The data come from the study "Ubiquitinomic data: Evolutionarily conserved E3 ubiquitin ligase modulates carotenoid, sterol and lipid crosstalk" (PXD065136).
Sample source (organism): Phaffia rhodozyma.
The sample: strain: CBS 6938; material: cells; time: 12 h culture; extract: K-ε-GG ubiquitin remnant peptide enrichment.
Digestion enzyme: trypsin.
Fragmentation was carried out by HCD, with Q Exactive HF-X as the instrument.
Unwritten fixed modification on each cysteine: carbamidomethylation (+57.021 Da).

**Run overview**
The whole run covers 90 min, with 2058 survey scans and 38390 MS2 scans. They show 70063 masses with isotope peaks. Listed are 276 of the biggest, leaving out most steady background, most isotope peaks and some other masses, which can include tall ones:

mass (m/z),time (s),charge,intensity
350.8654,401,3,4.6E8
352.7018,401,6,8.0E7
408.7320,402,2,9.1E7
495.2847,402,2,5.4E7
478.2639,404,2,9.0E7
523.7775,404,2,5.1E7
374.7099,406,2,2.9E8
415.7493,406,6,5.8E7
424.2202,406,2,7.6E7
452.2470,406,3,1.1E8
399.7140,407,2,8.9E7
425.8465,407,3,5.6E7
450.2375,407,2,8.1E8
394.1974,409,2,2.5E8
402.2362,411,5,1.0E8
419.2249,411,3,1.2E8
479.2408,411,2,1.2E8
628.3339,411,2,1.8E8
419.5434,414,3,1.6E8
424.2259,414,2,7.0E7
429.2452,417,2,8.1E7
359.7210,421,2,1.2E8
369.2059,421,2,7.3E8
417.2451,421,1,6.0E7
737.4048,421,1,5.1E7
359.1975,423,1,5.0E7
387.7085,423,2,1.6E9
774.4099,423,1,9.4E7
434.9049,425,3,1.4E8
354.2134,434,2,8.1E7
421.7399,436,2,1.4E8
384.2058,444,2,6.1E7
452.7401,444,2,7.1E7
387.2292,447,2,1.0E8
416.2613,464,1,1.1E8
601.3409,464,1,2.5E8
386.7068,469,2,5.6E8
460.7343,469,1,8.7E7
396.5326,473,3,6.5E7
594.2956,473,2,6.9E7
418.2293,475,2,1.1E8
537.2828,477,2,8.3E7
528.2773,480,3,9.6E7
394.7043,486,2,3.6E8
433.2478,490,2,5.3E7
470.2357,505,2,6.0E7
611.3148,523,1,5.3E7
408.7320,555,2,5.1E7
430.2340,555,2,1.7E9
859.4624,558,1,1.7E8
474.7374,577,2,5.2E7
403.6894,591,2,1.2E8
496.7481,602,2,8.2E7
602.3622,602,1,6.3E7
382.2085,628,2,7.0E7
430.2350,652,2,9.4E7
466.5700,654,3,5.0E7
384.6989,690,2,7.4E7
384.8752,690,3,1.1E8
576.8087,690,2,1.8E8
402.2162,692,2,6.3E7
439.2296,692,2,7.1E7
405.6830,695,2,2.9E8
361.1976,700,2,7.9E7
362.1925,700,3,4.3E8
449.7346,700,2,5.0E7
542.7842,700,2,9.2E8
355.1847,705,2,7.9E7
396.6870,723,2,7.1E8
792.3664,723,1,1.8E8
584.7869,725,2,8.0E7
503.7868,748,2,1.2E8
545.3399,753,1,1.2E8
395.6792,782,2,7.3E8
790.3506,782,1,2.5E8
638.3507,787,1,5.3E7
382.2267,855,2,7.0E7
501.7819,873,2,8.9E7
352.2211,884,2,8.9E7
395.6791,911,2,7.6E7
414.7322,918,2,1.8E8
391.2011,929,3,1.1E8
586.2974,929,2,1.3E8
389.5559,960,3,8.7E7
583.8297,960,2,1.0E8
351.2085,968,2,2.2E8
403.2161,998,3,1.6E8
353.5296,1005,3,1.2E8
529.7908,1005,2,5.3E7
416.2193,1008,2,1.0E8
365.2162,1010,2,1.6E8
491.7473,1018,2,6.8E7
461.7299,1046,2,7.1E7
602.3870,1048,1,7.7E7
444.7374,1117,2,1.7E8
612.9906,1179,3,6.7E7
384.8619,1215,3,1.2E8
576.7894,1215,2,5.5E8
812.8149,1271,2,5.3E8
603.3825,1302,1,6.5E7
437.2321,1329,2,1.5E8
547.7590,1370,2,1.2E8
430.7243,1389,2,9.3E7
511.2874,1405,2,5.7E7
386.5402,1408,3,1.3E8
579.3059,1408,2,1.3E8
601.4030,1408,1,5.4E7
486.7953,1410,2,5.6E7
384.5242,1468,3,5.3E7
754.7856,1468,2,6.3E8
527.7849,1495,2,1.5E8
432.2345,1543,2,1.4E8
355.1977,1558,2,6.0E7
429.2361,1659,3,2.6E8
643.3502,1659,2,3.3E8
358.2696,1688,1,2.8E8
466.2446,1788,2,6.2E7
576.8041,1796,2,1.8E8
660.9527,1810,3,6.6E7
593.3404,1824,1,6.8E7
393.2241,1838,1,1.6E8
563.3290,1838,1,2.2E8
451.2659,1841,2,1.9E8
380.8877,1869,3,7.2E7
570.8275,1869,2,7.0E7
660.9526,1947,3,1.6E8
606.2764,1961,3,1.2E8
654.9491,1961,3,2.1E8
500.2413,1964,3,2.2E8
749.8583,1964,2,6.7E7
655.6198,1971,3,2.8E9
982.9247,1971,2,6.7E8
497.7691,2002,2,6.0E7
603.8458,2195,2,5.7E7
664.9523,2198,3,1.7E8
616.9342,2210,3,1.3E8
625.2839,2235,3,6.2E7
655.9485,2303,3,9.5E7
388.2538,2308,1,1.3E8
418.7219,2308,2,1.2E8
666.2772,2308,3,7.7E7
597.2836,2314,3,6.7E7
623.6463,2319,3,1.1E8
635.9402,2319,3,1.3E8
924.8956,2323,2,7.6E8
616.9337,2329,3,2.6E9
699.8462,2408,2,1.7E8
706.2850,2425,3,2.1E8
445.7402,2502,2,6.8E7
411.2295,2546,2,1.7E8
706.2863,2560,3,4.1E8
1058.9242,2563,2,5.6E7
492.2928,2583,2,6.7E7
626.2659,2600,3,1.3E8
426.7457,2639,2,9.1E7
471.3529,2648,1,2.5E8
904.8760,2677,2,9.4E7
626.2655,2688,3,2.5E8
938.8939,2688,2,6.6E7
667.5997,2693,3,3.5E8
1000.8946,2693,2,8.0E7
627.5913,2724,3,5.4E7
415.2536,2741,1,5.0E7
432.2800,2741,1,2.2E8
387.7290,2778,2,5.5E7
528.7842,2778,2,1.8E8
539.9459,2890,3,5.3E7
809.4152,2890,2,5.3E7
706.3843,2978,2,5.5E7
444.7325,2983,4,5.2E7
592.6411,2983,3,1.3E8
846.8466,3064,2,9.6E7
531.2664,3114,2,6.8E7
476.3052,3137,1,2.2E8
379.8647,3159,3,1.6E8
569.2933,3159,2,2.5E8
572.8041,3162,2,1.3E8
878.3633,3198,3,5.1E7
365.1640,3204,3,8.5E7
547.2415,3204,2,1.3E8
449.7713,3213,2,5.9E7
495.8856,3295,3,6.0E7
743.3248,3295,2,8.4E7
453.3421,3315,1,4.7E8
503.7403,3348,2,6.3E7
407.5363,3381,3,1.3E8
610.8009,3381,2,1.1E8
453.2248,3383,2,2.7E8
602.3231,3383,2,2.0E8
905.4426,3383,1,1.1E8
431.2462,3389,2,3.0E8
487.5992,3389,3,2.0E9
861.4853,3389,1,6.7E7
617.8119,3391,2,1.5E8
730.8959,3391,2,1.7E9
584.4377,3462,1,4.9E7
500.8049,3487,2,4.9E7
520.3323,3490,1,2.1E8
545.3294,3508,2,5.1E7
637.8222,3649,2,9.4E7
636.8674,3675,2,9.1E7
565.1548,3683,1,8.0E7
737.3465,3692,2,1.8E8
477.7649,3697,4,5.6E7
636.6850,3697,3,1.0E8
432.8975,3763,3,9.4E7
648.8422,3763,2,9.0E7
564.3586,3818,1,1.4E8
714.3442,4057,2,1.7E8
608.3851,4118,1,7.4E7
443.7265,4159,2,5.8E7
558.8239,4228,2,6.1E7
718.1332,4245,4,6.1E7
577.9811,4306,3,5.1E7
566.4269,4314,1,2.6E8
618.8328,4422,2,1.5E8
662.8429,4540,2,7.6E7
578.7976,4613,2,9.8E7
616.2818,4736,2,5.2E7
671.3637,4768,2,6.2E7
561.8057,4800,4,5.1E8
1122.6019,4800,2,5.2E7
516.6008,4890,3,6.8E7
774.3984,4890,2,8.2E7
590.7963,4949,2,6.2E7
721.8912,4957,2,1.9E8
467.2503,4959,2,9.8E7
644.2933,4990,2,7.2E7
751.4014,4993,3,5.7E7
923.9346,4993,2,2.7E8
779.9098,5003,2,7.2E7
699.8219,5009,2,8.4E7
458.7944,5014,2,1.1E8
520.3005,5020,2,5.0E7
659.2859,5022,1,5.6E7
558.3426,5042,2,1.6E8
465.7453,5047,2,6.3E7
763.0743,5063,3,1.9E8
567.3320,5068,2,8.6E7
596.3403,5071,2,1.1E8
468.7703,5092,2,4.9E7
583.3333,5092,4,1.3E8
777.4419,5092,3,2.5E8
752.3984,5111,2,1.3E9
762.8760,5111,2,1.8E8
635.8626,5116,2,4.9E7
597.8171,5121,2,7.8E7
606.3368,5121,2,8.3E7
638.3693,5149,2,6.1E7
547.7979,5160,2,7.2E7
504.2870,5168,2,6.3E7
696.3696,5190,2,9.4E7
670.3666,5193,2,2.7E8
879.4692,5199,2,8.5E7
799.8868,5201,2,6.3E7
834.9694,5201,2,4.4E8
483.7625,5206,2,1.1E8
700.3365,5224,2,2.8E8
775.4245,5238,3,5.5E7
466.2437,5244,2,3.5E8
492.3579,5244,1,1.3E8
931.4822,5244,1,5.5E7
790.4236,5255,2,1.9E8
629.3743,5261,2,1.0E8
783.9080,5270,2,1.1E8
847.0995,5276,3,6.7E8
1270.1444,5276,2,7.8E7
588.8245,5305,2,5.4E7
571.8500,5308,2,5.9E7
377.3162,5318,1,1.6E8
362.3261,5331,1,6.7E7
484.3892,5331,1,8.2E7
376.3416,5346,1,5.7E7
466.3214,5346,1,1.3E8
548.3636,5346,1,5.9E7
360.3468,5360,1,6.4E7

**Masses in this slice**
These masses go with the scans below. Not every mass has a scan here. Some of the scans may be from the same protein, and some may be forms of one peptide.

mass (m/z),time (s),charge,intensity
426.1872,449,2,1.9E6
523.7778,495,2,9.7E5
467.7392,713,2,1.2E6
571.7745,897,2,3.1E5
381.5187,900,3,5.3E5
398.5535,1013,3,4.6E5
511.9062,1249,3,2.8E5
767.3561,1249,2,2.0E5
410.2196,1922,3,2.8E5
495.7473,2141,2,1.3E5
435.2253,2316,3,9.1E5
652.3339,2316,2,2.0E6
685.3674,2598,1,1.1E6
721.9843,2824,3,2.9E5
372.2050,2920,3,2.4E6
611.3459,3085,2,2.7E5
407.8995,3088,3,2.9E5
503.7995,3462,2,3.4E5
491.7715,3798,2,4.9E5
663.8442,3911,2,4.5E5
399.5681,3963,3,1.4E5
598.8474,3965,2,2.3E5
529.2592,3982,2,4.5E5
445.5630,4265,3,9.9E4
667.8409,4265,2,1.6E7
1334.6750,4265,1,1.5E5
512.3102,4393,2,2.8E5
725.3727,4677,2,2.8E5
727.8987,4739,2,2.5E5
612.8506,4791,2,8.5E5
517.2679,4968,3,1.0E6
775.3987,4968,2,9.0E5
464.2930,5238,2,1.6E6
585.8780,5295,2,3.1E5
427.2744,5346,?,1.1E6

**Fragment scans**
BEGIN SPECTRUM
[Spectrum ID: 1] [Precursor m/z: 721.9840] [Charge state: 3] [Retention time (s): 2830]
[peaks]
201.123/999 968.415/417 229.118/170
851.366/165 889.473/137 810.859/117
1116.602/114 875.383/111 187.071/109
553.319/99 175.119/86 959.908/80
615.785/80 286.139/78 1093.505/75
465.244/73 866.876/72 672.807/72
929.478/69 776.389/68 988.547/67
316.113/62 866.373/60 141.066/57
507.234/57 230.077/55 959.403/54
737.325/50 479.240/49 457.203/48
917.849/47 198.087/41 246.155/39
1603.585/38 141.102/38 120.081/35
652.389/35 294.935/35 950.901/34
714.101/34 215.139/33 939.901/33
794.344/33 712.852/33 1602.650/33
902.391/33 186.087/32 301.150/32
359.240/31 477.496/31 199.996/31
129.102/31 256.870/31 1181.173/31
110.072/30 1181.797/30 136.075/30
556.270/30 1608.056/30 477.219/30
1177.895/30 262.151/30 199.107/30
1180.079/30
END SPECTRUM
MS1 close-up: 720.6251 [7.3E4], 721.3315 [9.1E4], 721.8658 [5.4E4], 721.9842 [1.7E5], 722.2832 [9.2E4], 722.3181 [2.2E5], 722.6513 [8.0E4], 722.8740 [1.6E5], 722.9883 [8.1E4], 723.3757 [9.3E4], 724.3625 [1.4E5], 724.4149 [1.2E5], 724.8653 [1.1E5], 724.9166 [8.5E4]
Assignments: 175.119 [y1 +R], 262.151 [y2 +S], 507.234 [y4 +NM], 794.344 [y7 +ASE], 851.366 [y8 +G], 1093.505 [y9 +K[GG]], 615.785 [y10^2+ +H], 672.807 [y11^2+ +N], 737.325 [y12^2+ +E], 810.859 [y13^2+ +F], 875.383 [y14^2+ +E], 939.901 [y15^2+ +E], 968.415 [y16^2+ +G], 229.118 [b2 +DI], 286.139 [b3 +G], 866.373 [y14-H2O^2+], 866.876 [y14-NH3^2+], 959.403 [y16-H2O^2+], 959.908 [y16-NH3^2+], 201.123 [a2], 187.071 [internal-GE], 316.113 [internal-GEE], 110.072 [immonium H], 120.081 [immonium F]
Candidate: DIGEEFENHK[GG]GASENMSR
Confidence: 99%

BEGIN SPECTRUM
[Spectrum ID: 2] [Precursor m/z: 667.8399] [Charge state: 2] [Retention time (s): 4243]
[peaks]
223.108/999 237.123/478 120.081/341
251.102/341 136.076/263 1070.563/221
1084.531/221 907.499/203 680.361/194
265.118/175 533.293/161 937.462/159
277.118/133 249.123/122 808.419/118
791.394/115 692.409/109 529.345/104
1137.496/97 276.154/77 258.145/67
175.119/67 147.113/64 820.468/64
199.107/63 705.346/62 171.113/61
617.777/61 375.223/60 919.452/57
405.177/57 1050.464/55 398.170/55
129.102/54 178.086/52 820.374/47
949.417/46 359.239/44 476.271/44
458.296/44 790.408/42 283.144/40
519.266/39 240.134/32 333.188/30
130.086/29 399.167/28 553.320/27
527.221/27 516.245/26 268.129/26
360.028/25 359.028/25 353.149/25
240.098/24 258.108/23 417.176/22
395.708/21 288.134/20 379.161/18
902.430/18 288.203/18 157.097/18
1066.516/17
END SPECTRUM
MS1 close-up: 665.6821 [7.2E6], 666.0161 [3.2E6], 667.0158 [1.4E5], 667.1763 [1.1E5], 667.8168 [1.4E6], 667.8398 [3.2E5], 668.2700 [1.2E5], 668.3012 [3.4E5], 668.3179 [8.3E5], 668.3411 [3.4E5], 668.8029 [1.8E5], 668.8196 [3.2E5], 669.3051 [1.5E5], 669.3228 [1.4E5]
Assignments: 175.119 [y1 +R], 288.203 [y2 +I], 359.239 [y3 +A], 529.345 [y5 +GL], 692.409 [y6 +Y], 820.468 [y7 +Q], 907.499 [y8 +S], 1070.563 [y9 +Y], 265.118 [b2 +TY], 237.123 [a2], 379.161 [internal-YSQ], 136.076 [immonium Y]
Candidate: TYYSQYGLAIR
Confidence: 99%
Apparently also in the isolation window: SYFEQFGTVEK, charge 2, m/z 667.82; its peaks: 147.113 [y1], 251.102 [b2], 276.154 [y2], 375.223 [y3], 398.170 [b3], 476.271 [y4], 533.293 [y5], 680.361 [y6], 808.419 [y7], 937.462 [y8], 1084.531 [y9]

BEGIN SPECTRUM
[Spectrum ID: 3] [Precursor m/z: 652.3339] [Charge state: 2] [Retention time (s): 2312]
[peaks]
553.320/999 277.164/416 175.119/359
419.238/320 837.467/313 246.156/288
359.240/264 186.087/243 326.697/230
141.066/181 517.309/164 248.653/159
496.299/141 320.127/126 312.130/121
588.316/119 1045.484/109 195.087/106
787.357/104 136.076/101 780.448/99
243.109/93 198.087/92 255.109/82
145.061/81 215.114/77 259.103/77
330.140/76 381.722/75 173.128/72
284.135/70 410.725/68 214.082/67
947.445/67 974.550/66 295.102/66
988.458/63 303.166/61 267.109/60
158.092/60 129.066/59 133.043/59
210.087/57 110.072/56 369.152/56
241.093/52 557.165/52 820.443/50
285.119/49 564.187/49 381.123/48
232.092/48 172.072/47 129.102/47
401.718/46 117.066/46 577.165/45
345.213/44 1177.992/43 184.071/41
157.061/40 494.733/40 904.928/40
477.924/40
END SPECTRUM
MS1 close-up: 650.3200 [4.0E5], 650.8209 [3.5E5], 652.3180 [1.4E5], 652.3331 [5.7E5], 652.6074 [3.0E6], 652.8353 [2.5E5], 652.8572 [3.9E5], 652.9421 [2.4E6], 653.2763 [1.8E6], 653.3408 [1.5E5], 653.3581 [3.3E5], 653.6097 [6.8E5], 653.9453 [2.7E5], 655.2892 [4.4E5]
Assignments: 175.119 [y1 +R], 246.156 [y2 +A], 359.240 [y3 +L], 517.309 [y5 +AS], 947.445 [y9], 787.357 [b7], 158.092 [y1-NH3], 173.128 [a2]
Candidate: SLRDEADASLAR
Confidence: 90%

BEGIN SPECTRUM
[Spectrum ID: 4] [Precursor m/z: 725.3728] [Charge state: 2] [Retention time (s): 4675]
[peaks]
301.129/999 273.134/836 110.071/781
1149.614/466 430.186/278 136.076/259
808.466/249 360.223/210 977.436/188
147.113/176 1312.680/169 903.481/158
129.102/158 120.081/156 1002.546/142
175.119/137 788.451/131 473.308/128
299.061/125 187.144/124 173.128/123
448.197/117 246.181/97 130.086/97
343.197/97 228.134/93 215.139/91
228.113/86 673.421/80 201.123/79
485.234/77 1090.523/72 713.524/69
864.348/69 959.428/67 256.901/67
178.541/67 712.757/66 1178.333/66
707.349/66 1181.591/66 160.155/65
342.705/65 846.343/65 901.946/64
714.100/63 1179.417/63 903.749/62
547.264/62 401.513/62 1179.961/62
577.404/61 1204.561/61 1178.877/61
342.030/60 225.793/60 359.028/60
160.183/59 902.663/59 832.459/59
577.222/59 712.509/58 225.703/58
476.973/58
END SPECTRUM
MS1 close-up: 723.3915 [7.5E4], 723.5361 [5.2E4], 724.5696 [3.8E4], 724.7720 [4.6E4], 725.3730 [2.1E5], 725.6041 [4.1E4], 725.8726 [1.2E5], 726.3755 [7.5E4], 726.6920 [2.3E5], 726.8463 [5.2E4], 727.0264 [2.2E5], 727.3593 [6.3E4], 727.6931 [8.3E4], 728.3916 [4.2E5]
Assignments: 147.113 [y1 +K], 246.181 [y2 +V], 360.223 [y3 +N], 473.308 [y4 +L], 673.421 [y6 +SL], 788.451 [y7 +D], 903.481 [y8 +D], 1002.546 [y9 +V], 1149.614 [y10 +F], 1312.680 [y11 +Y], 301.129 [b2 +HY], 448.197 [b3 +F], 547.264 [b4 +V], 864.348 [b7 +DDS], 977.436 [b8 +L], 1090.523 [b9 +L], 1204.561 [b10 +N], 129.102 [y1-H2O], 130.086 [y1-NH3], 343.197 [y3-NH3], 430.186 [b3-H2O], 846.343 [b7-H2O], 959.428 [b8-H2O], 273.134 [a2], 173.128 [internal-SL-CO], 201.123 [internal-SL], 228.134 [internal-LN], 110.071 [immonium H], 120.081 [immonium F], 136.076 [immonium Y]
Candidate: HYFVDDSLLNVK
Confidence: 99%

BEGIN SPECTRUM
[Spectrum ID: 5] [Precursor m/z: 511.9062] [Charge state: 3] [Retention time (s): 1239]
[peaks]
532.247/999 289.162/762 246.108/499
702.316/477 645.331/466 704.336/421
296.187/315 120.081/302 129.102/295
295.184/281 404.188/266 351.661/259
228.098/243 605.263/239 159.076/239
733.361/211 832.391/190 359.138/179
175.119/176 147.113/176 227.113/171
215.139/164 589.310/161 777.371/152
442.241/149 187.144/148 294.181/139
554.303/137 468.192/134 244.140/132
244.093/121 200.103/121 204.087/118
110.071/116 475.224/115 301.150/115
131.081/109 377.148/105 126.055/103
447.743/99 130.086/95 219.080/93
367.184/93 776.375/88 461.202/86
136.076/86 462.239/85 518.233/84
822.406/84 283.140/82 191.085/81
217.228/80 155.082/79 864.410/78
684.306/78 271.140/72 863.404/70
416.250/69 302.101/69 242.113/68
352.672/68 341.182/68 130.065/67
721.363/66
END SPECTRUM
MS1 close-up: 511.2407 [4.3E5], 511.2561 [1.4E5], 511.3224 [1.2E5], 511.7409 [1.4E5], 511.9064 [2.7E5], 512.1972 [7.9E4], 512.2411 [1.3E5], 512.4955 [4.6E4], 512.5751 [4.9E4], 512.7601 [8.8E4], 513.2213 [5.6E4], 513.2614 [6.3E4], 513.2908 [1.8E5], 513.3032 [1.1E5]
Assignments: 175.119 [y1 +R], 289.162 [y2 +N], 404.188 [y3 +D], 518.233 [y4 +N], 605.263 [y5 +S], 702.316 [y6 +P], 351.661 [y6^2+], 244.140 [b2 +SR], 442.241 [b4 +PT], 589.310 [b5 +F], 704.336 [b6 +D], 352.672 [b6^2+], 832.391 [b7 +Q], 684.306 [y6-H2O], 227.113 [b2-NH3], 461.202 [internal-PTFD], 120.081 [immonium F]
Candidate: SRPTFDQPSNDNR
Confidence: 99%

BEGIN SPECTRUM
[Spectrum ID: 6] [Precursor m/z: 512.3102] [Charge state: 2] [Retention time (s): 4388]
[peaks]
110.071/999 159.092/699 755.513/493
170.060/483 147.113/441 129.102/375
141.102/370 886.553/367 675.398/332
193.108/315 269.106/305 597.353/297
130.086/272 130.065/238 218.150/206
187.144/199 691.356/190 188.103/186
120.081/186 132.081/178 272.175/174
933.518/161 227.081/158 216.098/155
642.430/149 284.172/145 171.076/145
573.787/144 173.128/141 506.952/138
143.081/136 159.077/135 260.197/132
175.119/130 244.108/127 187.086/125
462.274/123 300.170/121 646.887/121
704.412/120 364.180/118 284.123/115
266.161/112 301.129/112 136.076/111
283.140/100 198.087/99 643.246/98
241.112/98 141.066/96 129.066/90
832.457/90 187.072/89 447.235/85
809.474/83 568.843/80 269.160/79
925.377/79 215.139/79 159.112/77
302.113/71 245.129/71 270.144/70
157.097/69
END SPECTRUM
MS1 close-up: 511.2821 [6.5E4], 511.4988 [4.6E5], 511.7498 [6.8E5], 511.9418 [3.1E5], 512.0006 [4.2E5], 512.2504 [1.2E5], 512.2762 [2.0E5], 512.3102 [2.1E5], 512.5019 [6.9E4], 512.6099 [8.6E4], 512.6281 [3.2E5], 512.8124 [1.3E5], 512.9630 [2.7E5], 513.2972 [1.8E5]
Assignments: 175.119 [y1 +R], 642.430 [y5], 755.513 [y6 +L], 886.553 [y7 +M], 269.106 [b2 +HM], 364.180 [b3-H2O], 241.112 [a2], 110.071 [immonium H]
Candidate: HMLIQLLR
Confidence: 95%

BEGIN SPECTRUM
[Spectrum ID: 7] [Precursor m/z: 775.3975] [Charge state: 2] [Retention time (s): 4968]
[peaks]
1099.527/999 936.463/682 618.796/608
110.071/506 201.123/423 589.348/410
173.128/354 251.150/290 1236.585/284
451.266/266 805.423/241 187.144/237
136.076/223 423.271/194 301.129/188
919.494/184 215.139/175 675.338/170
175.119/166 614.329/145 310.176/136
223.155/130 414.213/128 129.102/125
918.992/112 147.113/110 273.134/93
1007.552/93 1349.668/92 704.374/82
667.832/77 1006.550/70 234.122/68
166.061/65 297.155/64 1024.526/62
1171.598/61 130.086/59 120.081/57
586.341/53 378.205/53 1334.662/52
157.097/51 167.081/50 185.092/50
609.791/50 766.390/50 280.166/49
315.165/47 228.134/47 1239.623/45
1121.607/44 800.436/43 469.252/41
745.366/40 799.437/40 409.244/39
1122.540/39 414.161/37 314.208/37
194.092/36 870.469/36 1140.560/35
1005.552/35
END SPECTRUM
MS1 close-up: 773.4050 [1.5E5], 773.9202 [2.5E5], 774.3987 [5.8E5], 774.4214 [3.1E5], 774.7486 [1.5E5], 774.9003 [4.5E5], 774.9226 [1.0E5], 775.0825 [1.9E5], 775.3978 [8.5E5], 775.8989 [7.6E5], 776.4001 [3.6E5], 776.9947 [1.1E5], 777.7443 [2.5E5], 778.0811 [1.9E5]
Assignments: 175.119 [y1 +R], 589.348 [y5], 704.374 [y6 +D], 805.423 [y7 +T], 936.463 [y8 +M], 1099.527 [y9 +Y], 1236.585 [y10 +H], 618.796 [y10^2+], 1349.668 [y11 +L], 675.338 [y11^2+], 201.123 [b2 +TV], 314.208 [b3 +L], 451.266 [b4 +H], 614.329 [b5 +Y], 745.366 [b6 +M], 609.791 [y10-H2O^2+], 173.128 [a2], 423.271 [a4], 766.390 [prec-H2O^2+], 223.155 [internal-LH-CO], 251.150 [internal-LH], 273.134 [internal-HY-CO], 301.129 [internal-HY], 414.213 [internal-LHY], 110.071 [immonium H], 136.076 [immonium Y]
Candidate: TVLHYMTDGMLLR
Confidence: 99%

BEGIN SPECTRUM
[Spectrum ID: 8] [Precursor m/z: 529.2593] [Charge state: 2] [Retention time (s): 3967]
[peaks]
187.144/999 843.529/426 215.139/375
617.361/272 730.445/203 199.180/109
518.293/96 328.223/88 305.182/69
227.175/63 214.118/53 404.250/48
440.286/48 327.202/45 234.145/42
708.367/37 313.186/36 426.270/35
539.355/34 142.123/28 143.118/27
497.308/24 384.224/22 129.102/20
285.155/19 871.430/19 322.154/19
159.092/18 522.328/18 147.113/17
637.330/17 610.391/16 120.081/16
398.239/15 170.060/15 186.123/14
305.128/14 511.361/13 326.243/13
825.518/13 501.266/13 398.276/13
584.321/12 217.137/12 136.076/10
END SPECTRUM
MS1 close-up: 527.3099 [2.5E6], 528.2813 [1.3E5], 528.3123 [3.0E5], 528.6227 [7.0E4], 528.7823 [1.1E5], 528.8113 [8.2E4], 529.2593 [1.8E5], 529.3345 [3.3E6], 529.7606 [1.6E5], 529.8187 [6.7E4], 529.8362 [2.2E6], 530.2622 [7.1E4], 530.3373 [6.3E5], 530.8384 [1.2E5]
Assignments: 637.330 [y5], 708.367 [y6 +A], 871.430 [y7 +Y], 322.154 [a2], 136.076 [immonium Y], 159.092 [immonium W]
Candidate: WYAYGELR
Confidence: 90%
Apparently also in the isolation window: TILIVNVASK, charge 2, m/z 529.33; its peaks: 147.113 [y1], 215.139 [b2], 234.145 [y2], 305.182 [y3], 328.223 [b3], 404.250 [y4], 518.293 [y5], 617.361 [y6], 730.445 [y7], 843.529 [y8]

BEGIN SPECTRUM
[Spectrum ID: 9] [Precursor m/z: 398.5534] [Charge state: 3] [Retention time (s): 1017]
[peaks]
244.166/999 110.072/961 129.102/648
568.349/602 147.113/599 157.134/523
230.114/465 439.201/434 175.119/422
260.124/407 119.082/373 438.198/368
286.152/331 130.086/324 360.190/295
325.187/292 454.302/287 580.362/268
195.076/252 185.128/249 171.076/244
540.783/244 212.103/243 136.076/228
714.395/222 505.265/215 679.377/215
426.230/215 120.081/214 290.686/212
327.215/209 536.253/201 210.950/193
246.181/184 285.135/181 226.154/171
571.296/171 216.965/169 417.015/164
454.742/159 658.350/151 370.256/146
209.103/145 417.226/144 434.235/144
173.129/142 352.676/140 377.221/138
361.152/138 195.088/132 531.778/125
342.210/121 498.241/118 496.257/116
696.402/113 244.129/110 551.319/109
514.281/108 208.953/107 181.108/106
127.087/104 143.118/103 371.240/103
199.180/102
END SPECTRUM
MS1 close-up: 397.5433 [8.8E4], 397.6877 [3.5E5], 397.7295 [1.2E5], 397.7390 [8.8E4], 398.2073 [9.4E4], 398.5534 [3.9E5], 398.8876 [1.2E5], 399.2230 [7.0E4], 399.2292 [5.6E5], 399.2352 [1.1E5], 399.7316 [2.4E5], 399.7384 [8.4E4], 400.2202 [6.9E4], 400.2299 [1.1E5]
Assignments: 147.113 [y1 +K], 246.181 [y2 +V], 377.221 [y3 +M], 514.281 [y4 +H], 714.395 [y6 +TV], 426.230 [y7^2+ +H], 454.742 [y8^2+ +G], 505.265 [y9^2+ +T], 540.783 [y10^2+ +A], 185.128 [b2 +LA], 129.102 [y1-H2O], 130.086 [y1-NH3], 417.226 [y7-H2O^2+], 496.257 [y9-H2O^2+], 531.778 [y10-H2O^2+], 325.187 [b4-H2O], 157.134 [a2], 212.103 [internal-ATG-H2O], 230.114 [internal-ATG], 110.072 [immonium H]
Candidate: LATGHTVHMVK
Confidence: 99%

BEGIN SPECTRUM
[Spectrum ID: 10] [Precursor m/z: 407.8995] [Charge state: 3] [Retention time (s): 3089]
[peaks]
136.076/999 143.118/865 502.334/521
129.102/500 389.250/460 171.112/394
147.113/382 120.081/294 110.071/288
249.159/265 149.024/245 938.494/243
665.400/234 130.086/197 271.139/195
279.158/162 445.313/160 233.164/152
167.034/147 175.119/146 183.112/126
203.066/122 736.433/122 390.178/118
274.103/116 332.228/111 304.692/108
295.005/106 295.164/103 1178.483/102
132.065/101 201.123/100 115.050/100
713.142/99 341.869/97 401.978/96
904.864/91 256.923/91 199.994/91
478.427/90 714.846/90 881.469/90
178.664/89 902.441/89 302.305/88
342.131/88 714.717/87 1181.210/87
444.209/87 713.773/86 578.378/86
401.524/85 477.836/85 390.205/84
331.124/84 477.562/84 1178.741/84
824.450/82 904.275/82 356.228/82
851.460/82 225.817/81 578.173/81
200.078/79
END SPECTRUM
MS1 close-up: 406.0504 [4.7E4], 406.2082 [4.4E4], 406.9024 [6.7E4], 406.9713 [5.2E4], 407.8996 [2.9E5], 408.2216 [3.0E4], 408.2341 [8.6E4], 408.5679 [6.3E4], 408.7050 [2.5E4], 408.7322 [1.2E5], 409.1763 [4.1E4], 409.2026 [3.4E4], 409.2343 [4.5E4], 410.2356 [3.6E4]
Assignments: 147.113 [y1 +K], 389.250 [y2 +K[GG]], 502.334 [y3 +L], 665.400 [y4 +Y], 736.433 [y5 +A], 851.460 [y6 +D], 938.494 [y7 +S], 171.112 [b2 +IG], 129.102 [y1-H2O], 130.086 [y1-NH3], 143.118 [a2], 183.112 [internal-IS-H2O], 201.123 [internal-IS], 203.066 [internal-SD], 274.103 [internal-SDA], 356.228 [internal-LK[GG]], 136.076 [immonium Y]
Candidate: IGISDAYLK[GG]K
Confidence: 99%

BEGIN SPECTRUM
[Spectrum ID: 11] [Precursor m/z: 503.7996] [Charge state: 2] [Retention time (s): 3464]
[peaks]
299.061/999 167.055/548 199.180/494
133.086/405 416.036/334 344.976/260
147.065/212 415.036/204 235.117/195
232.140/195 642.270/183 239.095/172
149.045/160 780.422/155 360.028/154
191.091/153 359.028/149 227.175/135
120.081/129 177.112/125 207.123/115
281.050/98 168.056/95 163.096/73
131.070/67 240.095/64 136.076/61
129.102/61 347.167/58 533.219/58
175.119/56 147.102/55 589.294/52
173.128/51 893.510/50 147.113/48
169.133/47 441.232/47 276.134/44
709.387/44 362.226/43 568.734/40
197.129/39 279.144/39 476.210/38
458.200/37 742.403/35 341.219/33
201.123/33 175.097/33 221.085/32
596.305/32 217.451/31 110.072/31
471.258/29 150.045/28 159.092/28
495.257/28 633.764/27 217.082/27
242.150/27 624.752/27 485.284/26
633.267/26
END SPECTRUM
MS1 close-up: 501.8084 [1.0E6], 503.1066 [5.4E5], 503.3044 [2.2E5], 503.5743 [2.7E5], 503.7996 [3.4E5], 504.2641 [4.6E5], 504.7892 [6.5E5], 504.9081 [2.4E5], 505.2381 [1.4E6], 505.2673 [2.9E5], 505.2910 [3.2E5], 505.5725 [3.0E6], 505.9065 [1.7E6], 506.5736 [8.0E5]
Assignments: 147.113 [y1 +K], 495.257 [y4 +NAY], 596.305 [y5 +T], 709.387 [y6 +L], 780.422 [y7 +A], 893.510 [y8 +L], 227.175 [b2 +IL], 129.102 [y1-H2O], 199.180 [a2], 136.076 [immonium Y]
Candidate: ILALTNAYK
Confidence: 90%

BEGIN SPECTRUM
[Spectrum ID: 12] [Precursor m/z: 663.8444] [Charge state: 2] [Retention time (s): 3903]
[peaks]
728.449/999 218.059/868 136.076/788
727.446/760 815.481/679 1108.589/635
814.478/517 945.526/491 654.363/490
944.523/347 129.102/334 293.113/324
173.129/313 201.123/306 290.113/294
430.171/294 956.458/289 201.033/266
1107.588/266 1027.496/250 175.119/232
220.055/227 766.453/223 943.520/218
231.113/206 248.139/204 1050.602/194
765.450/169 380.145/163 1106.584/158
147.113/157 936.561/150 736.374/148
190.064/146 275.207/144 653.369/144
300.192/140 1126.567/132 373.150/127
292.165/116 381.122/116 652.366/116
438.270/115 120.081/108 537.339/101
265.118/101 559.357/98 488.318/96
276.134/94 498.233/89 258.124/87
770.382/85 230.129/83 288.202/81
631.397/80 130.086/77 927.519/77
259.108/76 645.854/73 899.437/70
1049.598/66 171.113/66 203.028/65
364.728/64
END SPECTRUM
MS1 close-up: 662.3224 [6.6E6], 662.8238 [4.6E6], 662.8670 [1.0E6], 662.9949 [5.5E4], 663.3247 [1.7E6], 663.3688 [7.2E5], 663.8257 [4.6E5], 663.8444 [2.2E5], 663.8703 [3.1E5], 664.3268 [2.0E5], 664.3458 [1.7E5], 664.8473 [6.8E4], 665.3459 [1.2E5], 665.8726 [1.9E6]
Assignments: 175.119 [y1 +R], 736.374 [y6], 899.437 [y7 +Y], 956.458 [y8 +G], 1027.496 [y9 +A], 1126.567 [y10 +V], 201.123 [b2 +SI], 300.192 [b3 +V], 173.129 [a2], 120.081 [immonium F], 136.076 [immonium Y]
Candidate: SIVAGYFQNTAR
Confidence: 99%
Apparently also in the isolation window: GCYESPAASILR, charge 2, m/z 662.32; its peaks: 218.059 [b2], 288.202 [y2], 381.122 [b3], 488.318 [y4], 559.357 [y5], 727.446 [y7], 814.478 [y8], 943.520 [y9], 1106.584 [y10]

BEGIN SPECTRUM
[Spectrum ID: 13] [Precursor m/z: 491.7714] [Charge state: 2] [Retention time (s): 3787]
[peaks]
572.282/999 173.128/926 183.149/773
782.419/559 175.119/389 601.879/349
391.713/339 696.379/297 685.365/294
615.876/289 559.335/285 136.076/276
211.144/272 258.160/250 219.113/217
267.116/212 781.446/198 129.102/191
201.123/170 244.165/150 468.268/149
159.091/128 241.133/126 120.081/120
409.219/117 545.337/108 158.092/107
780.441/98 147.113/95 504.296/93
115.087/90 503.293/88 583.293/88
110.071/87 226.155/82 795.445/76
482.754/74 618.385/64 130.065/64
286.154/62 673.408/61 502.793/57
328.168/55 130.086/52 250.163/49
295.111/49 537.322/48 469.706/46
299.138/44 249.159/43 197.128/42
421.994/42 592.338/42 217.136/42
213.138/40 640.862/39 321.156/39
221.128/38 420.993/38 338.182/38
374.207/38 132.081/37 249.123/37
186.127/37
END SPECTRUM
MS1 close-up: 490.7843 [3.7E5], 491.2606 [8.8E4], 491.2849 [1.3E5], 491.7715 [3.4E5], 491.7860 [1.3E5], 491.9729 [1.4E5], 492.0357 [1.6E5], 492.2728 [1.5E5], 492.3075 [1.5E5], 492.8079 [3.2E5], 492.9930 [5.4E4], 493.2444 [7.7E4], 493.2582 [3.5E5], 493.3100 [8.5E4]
Assignments: 175.119 [y1 +R], 338.182 [y2 +Y], 409.219 [y3 +A], 572.282 [y4 +Y], 685.365 [y5 +I], 782.419 [y6 +P], 391.713 [y6^2+], 201.123 [b2 +SL], 158.092 [y1-NH3], 321.156 [y2-NH3], 173.128 [a2], 183.149 [internal-LP-CO], 211.144 [internal-LP], 374.207 [internal-PIY], 136.076 [immonium Y]
Candidate: SLPIYAYR
Confidence: 99%

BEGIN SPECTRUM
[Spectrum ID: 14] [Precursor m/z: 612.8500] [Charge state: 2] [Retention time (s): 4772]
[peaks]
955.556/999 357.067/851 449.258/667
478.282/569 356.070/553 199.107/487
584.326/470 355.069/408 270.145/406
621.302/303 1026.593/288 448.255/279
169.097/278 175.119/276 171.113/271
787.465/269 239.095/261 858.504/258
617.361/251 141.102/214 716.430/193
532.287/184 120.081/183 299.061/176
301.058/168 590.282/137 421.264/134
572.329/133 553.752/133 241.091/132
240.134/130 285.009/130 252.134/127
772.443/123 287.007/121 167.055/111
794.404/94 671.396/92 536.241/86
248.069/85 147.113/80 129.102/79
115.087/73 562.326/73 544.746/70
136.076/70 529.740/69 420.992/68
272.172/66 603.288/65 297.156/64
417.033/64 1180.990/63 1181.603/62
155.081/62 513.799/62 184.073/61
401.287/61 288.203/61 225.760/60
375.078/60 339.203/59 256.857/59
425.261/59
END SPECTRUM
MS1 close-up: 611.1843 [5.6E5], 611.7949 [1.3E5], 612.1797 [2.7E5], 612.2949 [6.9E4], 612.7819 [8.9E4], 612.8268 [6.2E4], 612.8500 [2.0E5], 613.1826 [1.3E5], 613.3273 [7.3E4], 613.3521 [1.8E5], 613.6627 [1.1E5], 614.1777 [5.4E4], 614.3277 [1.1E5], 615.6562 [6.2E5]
Assignments: 175.119 [y1 +R], 288.203 [y2 +L], 401.287 [y3 +L], 617.361 [y5 +SE], 716.430 [y6 +V], 787.465 [y7 +A], 858.504 [y8 +A], 955.556 [y9 +P], 478.282 [y9^2+], 1026.593 [y10 +A], 513.799 [y10^2+], 562.326 [y11^2+ +P], 199.107 [b2 +TP], 270.145 [b3 +A], 252.134 [b3-H2O], 171.113 [a2], 240.134 [internal-APA], 339.203 [internal-PAAV]
Candidate: TPAPAAVSELLR
Confidence: 99%

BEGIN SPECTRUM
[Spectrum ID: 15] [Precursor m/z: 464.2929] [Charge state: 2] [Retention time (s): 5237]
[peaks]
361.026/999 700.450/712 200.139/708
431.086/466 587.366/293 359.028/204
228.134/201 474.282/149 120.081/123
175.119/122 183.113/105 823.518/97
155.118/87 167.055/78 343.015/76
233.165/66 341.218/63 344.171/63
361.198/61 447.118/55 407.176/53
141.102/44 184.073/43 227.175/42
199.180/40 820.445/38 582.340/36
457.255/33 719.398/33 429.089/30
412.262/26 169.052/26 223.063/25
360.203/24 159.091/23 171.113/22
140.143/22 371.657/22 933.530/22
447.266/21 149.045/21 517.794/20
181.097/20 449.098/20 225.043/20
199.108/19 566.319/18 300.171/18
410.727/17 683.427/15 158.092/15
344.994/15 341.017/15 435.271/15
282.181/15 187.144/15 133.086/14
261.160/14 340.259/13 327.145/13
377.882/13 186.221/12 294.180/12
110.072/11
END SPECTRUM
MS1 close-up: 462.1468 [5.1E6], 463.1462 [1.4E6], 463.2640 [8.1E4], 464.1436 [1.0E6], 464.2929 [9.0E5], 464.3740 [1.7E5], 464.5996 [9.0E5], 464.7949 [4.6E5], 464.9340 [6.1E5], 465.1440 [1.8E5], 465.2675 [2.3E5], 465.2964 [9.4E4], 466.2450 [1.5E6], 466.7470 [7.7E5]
Assignments: 175.119 [y1 +R], 361.198 [y2 +W], 474.282 [y3 +L], 587.366 [y4 +L], 700.450 [y5 +L], 228.134 [b2 +NI], 341.218 [b3 +L], 158.092 [y1-NH3], 344.171 [y2-NH3], 457.255 [y3-NH3], 683.427 [y5-NH3], 200.139 [a2], 199.180 [internal-IL-CO], 227.175 [internal-IL], 300.171 [internal-LW], 340.259 [internal-ILL], 159.091 [immonium W]
Candidate: NILLLWR
Confidence: 99%
Apparently also in the isolation window: FLPTLTHFFIR, charge 3, m/z 464.60; its peaks: 261.160 [b2], 435.271 [y3], 582.340 [y4], 719.398 [y5], 820.445 [y6], 933.530 [y7]

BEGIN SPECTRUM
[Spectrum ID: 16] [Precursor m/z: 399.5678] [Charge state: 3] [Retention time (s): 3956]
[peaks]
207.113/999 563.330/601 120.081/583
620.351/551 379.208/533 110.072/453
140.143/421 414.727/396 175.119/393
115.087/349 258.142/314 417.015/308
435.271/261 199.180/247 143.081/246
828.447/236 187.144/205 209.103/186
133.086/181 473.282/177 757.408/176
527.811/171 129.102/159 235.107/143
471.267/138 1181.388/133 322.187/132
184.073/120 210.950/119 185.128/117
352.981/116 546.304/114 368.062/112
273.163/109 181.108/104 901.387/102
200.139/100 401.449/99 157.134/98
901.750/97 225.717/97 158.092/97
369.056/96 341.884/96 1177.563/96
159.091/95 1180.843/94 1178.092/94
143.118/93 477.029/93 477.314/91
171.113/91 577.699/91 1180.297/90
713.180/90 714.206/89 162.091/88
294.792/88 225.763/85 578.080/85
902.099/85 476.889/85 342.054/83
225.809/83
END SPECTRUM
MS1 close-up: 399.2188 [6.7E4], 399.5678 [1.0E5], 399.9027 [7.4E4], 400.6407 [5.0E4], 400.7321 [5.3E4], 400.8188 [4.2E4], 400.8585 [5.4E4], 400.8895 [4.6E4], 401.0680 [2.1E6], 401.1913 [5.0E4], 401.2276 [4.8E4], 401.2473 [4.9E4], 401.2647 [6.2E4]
Assignments: 175.119 [y1 +R], 473.282 [y4 +NAL], 620.351 [y5 +F], 757.408 [y6 +H], 379.208 [y6^2+], 828.447 [y7 +A], 414.727 [y7^2+], 471.267 [y8^2+ +I], 527.811 [y9^2+ +L], 563.330 [y10^2+ +A], 143.081 [b2 +AA], 158.092 [y1-NH3], 115.087 [a2], 157.134 [internal-AL-CO], 181.108 [internal-AH-CO], 185.128 [internal-AL], 209.103 [internal-AH], 322.187 [internal-IAH], 435.271 [internal-LIAH], 110.072 [immonium H], 120.081 [immonium F]
Candidate: AALIAHFNALR
Confidence: 99%

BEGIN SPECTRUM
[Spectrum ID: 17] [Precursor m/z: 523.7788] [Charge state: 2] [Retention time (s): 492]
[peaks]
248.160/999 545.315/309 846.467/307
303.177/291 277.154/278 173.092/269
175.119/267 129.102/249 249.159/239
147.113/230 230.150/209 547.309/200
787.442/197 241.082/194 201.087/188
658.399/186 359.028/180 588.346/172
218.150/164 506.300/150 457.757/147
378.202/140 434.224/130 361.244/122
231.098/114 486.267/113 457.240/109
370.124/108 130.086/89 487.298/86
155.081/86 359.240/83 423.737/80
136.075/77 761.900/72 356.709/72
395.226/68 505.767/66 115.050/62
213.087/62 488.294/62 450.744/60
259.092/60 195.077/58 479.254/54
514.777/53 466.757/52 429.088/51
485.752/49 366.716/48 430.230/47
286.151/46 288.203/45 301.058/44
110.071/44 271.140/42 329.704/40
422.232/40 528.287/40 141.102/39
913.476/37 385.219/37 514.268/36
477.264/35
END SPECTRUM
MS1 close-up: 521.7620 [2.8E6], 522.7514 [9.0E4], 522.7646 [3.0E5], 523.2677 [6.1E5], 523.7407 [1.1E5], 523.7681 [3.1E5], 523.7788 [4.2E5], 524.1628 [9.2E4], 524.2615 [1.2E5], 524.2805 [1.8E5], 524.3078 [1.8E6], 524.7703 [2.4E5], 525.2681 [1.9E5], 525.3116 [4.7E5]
Assignments: 147.113 [y1 +K], 218.150 [y2 +A], 434.224 [y4 +SE], 547.309 [y5 +L], 395.226 [y6^2+ +K[GG]], 846.467 [y7 +G], 423.737 [y7^2+], 201.087 [b2 +AE], 129.102 [y1-H2O], 130.086 [y1-NH3], 479.254 [y8-H2O^2+], 173.092 [a2], 514.777 [prec-H2O^2+]
Candidate: AEGK[GG]LSEAK
Confidence: 99%

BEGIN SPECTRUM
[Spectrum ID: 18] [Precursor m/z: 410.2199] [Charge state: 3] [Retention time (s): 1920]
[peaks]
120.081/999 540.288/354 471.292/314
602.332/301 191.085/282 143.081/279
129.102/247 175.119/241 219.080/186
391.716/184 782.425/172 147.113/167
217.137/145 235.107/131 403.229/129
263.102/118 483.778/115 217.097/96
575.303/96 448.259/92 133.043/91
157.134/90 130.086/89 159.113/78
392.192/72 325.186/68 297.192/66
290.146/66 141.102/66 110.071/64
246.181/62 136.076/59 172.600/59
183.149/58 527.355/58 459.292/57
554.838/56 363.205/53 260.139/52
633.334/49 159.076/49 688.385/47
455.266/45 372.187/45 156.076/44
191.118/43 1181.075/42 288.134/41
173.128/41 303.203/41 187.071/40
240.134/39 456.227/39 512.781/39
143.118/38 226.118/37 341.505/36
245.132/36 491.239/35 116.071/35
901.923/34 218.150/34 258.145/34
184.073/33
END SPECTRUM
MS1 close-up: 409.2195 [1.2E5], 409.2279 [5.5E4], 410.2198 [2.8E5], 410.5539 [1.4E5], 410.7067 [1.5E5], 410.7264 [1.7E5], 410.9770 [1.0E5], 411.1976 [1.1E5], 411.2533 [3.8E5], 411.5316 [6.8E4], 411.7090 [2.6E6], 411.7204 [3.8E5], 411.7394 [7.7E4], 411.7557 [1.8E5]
Assignments: 175.119 [y1 +R], 290.146 [y2 +D], 403.229 [y3 +I], 540.288 [y4 +H], 782.425 [y5 +K[GG]], 391.716 [y5^2+], 448.259 [y6^2+ +I], 483.778 [y7^2+ +A], 263.102 [b2 +FD], 235.107 [a2], 110.071 [immonium H], 120.081 [immonium F]
Candidate: FDAIK[GG]HIDR
Confidence: 99%

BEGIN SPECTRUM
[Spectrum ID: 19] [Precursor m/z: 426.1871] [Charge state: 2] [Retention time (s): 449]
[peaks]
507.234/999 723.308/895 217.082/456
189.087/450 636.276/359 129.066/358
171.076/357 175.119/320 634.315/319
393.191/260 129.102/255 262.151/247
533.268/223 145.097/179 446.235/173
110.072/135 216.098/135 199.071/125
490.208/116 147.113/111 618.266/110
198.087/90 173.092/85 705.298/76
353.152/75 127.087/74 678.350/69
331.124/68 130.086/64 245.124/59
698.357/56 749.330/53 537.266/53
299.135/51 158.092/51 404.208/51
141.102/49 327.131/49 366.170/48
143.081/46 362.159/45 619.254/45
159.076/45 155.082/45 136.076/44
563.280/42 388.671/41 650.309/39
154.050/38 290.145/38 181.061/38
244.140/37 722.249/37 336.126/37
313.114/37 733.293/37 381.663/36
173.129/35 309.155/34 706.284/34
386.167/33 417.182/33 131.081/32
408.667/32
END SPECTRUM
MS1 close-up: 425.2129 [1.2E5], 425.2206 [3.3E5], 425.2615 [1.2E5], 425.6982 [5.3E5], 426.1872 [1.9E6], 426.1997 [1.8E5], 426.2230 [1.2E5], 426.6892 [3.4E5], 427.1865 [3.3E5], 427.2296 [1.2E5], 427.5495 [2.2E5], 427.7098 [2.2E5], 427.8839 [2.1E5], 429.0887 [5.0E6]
Against scan 1, this peptide measures about 1312.57 Da lighter. Recurring here: scan 1's y1, y2 and y4.
Assignments: 175.119 [y1 +R], 262.151 [y2 +S], 393.191 [y3 +M], 507.234 [y4 +N], 636.276 [y5 +E], 723.308 [y6 +S], 362.159 [y6^2+], 129.066 [b2 +GA], 216.098 [b3 +S], 158.092 [y1-NH3], 244.140 [y2-H2O], 245.124 [y2-NH3], 490.208 [y4-NH3], 618.266 [y5-H2O], 619.254 [y5-NH3], 705.298 [y6-H2O], 706.284 [y6-NH3], 353.152 [y6-H2O^2+], 388.671 [y7-H2O^2+], 198.087 [b3-H2O], 327.131 [b4-H2O], 417.182 [prec-H2O^2+], 131.081 [internal-AS-CO], 159.076 [internal-AS], 189.087 [internal-SE-CO], 199.071 [internal-SE-H2O], 217.082 [internal-SE], 313.114 [internal-SEN-H2O], 331.124 [internal-SEN]
Candidate: GASENMSR
Confidence: 99%

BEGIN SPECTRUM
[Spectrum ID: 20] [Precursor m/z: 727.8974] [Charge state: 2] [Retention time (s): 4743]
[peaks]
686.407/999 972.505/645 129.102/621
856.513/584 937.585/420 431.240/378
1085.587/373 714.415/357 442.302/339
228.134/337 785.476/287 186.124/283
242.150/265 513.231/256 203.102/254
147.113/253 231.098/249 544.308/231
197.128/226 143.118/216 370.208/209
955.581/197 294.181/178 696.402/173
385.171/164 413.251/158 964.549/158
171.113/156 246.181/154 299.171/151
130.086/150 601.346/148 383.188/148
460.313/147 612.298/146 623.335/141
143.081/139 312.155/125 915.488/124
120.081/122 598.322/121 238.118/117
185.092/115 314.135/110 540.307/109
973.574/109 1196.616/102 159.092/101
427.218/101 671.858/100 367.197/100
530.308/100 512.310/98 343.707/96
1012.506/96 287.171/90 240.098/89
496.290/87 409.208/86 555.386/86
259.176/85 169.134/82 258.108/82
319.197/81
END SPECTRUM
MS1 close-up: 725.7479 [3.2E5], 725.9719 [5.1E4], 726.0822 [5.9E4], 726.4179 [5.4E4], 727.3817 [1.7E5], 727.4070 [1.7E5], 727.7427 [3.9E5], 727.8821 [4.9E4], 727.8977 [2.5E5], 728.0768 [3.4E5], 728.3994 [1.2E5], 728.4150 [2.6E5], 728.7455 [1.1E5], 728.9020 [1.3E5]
Assignments: 147.113 [y1 +K], 294.181 [y2 +F], 431.240 [y3 +H], 530.308 [y4 +V], 601.346 [y5 +A], 915.488 [y7 +WQ], 972.505 [y8 +G], 1085.587 [y9 +L], 143.081 [b2 +AA], 242.150 [b3 +V], 370.208 [b4 +Q], 129.102 [y1-H2O], 130.086 [y1-NH3], 1196.616 [y10-NH3], 299.171 [internal-AVQ], 120.081 [immonium F], 159.092 [immonium W]
Candidate: AAVQLGWQAVHFK
Confidence: 99%

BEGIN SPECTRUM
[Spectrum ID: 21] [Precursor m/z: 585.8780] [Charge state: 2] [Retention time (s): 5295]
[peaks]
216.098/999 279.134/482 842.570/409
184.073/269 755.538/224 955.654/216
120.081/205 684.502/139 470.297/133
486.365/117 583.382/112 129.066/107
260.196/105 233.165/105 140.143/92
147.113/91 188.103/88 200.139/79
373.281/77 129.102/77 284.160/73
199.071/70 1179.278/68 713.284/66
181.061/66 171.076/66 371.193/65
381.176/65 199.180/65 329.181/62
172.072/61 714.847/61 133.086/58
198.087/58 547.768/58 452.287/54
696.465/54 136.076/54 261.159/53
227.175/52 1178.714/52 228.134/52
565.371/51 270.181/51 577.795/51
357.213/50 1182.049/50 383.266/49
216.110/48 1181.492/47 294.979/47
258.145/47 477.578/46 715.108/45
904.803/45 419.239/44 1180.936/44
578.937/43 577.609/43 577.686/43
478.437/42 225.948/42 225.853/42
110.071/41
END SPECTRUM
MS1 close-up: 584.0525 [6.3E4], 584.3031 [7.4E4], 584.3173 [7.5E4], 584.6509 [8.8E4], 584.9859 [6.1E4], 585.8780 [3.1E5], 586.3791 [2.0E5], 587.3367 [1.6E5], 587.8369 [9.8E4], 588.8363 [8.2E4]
Assignments: 147.113 [y1 +K], 260.196 [y2 +L], 373.281 [y3 +L], 486.365 [y4 +L], 684.502 [y6 +VV], 755.538 [y7 +A], 842.570 [y8 +S], 955.654 [y9 +L], 216.098 [b2 +TN], 329.181 [b3 +L], 129.102 [y1-H2O], 198.087 [b2-H2O], 199.071 [b2-NH3], 188.103 [a2], 199.180 [internal-LL-CO], 200.139 [internal-NL-CO], 227.175 [internal-LL], 228.134 [internal-NL], 258.145 [internal-SAV], 270.181 [internal-AVV], 357.213 [internal-SAVV], 383.266 [internal-AVVL]
Candidate: TNLSAVVLLLK
Confidence: 99%

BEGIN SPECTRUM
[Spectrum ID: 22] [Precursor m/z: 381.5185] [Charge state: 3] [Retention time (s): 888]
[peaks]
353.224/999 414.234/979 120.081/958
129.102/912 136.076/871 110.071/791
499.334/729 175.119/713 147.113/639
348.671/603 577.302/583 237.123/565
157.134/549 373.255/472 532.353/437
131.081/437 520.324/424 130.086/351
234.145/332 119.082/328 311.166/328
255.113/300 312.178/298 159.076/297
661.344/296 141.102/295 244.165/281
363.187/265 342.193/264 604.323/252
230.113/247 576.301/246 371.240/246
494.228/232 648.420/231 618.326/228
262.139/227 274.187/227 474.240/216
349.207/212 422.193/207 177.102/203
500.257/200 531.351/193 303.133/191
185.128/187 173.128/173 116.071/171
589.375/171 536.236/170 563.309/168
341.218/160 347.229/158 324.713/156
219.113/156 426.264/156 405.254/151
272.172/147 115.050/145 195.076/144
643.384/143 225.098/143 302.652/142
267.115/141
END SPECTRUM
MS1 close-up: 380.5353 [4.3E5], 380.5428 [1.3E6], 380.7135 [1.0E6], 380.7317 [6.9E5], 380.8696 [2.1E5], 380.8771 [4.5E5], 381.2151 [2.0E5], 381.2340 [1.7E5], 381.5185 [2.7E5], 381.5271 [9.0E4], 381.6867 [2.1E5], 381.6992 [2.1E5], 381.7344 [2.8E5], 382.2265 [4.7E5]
Assignments: 147.113 [y1 +K], 262.139 [y2 +D], 363.187 [y3 +T], 494.228 [y4 +M], 422.193 [b3 +FHH], 536.236 [b4 +N], 129.102 [y1-H2O], 130.086 [y1-NH3], 110.071 [immonium H], 120.081 [immonium F]
Candidate: FHHNIMTDK
Confidence: 99%

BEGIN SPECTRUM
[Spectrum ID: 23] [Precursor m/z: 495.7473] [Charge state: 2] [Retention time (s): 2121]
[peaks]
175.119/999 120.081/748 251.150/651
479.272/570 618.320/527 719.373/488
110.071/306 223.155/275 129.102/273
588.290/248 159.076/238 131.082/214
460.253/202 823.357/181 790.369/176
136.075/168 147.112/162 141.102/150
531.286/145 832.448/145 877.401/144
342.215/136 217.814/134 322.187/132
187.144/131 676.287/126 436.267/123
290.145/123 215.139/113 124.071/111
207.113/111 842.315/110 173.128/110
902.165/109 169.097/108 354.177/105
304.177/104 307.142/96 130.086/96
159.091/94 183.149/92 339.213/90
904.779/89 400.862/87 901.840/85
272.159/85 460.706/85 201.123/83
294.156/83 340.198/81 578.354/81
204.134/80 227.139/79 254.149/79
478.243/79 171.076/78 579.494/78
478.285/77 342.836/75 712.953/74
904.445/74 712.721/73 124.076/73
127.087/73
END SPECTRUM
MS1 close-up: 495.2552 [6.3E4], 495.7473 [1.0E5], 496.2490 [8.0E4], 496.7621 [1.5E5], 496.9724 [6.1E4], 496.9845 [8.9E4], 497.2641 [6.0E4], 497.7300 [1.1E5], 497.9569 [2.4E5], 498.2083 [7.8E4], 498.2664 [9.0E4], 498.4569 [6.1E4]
Assignments: 175.119 [y1 +R], 588.290 [y5], 790.369 [y7 +AM], 877.401 [y8 +S], 201.123 [b2 +LS], 272.159 [b3 +A], 254.149 [b3-H2O], 173.128 [a2]
Candidate: LSAMGPQMR
Confidence: 75%

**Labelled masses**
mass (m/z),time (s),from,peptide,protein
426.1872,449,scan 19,GASENMSR,Actin filament-coating protein tropomyosin (A0A0F7SF62)
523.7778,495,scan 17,AEGK[GG]LSEAK,Actin filament-coating protein tropomyosin (A0A0F7SF62)
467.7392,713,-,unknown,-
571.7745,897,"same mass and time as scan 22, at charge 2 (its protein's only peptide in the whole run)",FHHNIMTDK,50S ribosomal protein L1 (A0A0F7SEI2) (rests on one peptide)
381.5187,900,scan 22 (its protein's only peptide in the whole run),FHHNIMTDK,50S ribosomal protein L1 (A0A0F7SEI2) (rests on one peptide)
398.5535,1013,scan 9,LATGHTVHMVK,General substrate transporter (A0A0F7SNS4)
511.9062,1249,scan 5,SRPTFDQPSNDNR,Haloacid dehalogenase-like hydrolase (A0A0F7SUF8)
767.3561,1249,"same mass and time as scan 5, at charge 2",SRPTFDQPSNDNR,Haloacid dehalogenase-like hydrolase (A0A0F7SUF8)
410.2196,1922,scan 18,FDAIK[GG]HIDR,Alpha-amylase (A0A0F7SMD9)
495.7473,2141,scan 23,LSAMGPQMR (uncertain),"General substrate transporter (A0A0F7SNS4), if the peptide is right"
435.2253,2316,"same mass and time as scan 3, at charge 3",SLRDEADASLAR,Actin filament-coating protein tropomyosin (A0A0F7SF62)
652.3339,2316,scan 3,SLRDEADASLAR,Actin filament-coating protein tropomyosin (A0A0F7SF62)
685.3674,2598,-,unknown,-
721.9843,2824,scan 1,DIGEEFENHK[GG]GASENMSR,Actin filament-coating protein tropomyosin (A0A0F7SF62)
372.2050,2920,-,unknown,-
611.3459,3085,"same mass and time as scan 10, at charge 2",IGISDAYLK[GG]K,COP9 signalosome complex subunit 3 (A0A0F7SGQ1)
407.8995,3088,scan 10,IGISDAYLK[GG]K,COP9 signalosome complex subunit 3 (A0A0F7SGQ1)
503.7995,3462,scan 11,ILALTNAYK,Haloacid dehalogenase-like hydrolase (A0A0F7SUF8)
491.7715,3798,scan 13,SLPIYAYR,RNA helicase (A0A0F7SPM9)
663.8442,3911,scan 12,SIVAGYFQNTAR,RNA helicase (A0A0F7SPM9)
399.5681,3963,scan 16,AALIAHFNALR,Thioredoxin-like fold (A0A0F7SKD1)
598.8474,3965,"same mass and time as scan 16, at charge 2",AALIAHFNALR,Thioredoxin-like fold (A0A0F7SKD1)
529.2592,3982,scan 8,WYAYGELR,Alpha-amylase (A0A0F7SMD9)
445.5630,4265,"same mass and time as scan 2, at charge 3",TYYSQYGLAIR,Haloacid dehalogenase-like hydrolase (A0A0F7SUF8)
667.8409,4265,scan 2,TYYSQYGLAIR,Haloacid dehalogenase-like hydrolase (A0A0F7SUF8)
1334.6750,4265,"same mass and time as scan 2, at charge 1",TYYSQYGLAIR,Haloacid dehalogenase-like hydrolase (A0A0F7SUF8)
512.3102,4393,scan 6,HMLIQLLR,COP9 signalosome complex subunit 3 (A0A0F7SGQ1)
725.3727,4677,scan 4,HYFVDDSLLNVK,Haloacid dehalogenase-like hydrolase (A0A0F7SUF8)
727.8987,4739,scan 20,AAVQLGWQAVHFK,Haloacid dehalogenase-like hydrolase (A0A0F7SUF8)
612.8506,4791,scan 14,TPAPAAVSELLR,Thioredoxin-like fold (A0A0F7SKD1)
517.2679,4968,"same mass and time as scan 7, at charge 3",TVLHYMTDGMLLR,RNA helicase (A0A0F7SPM9)
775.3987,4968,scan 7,TVLHYMTDGMLLR,RNA helicase (A0A0F7SPM9)
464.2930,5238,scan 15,NILLLWR,COP9 signalosome complex subunit 3 (A0A0F7SGQ1)
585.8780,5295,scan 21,TNLSAVVLLLK,RNA helicase (A0A0F7SPM9)
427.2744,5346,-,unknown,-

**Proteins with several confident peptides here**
- Scans 1, 3, 17 and 19: 4 peptides of Actin filament-coating protein tropomyosin (A0A0F7SF62, Phaffia rhodozyma). These scans cover residues 10-21 and 60-86 of its 161 residues.
- Scans 2, 4, 5, 11 and 20: 5 peptides of Haloacid dehalogenase-like hydrolase (A0A0F7SUF8, Phaffia rhodozyma). These scans cover residues 14-26, 72-82, 129-137 and 196-220 of its 266 residues.
- Scans 6, 10 and 15: 3 peptides of COP9 signalosome complex subunit 3 (A0A0F7SGQ1, Phaffia rhodozyma). These scans cover residues 166-172, 267-274 and 450-459 of its 520 residues.
- Scans 7, 12, 13 and 21: 4 peptides of RNA helicase (A0A0F7SPM9, Phaffia rhodozyma). These scans cover residues 468-475, 561-573, 828-838 and 1014-1025 of its 1118 residues.
- Scans 8 and 18: 2 peptides of Alpha-amylase (A0A0F7SMD9, Phaffia rhodozyma). These scans cover residues 301-309 and 462-469 of its 562 residues.
- Scans 14 and 16: 2 peptides of Thioredoxin-like fold (A0A0F7SKD1, Phaffia rhodozyma). These scans cover residues 135-146 and 182-192 of its 328 residues.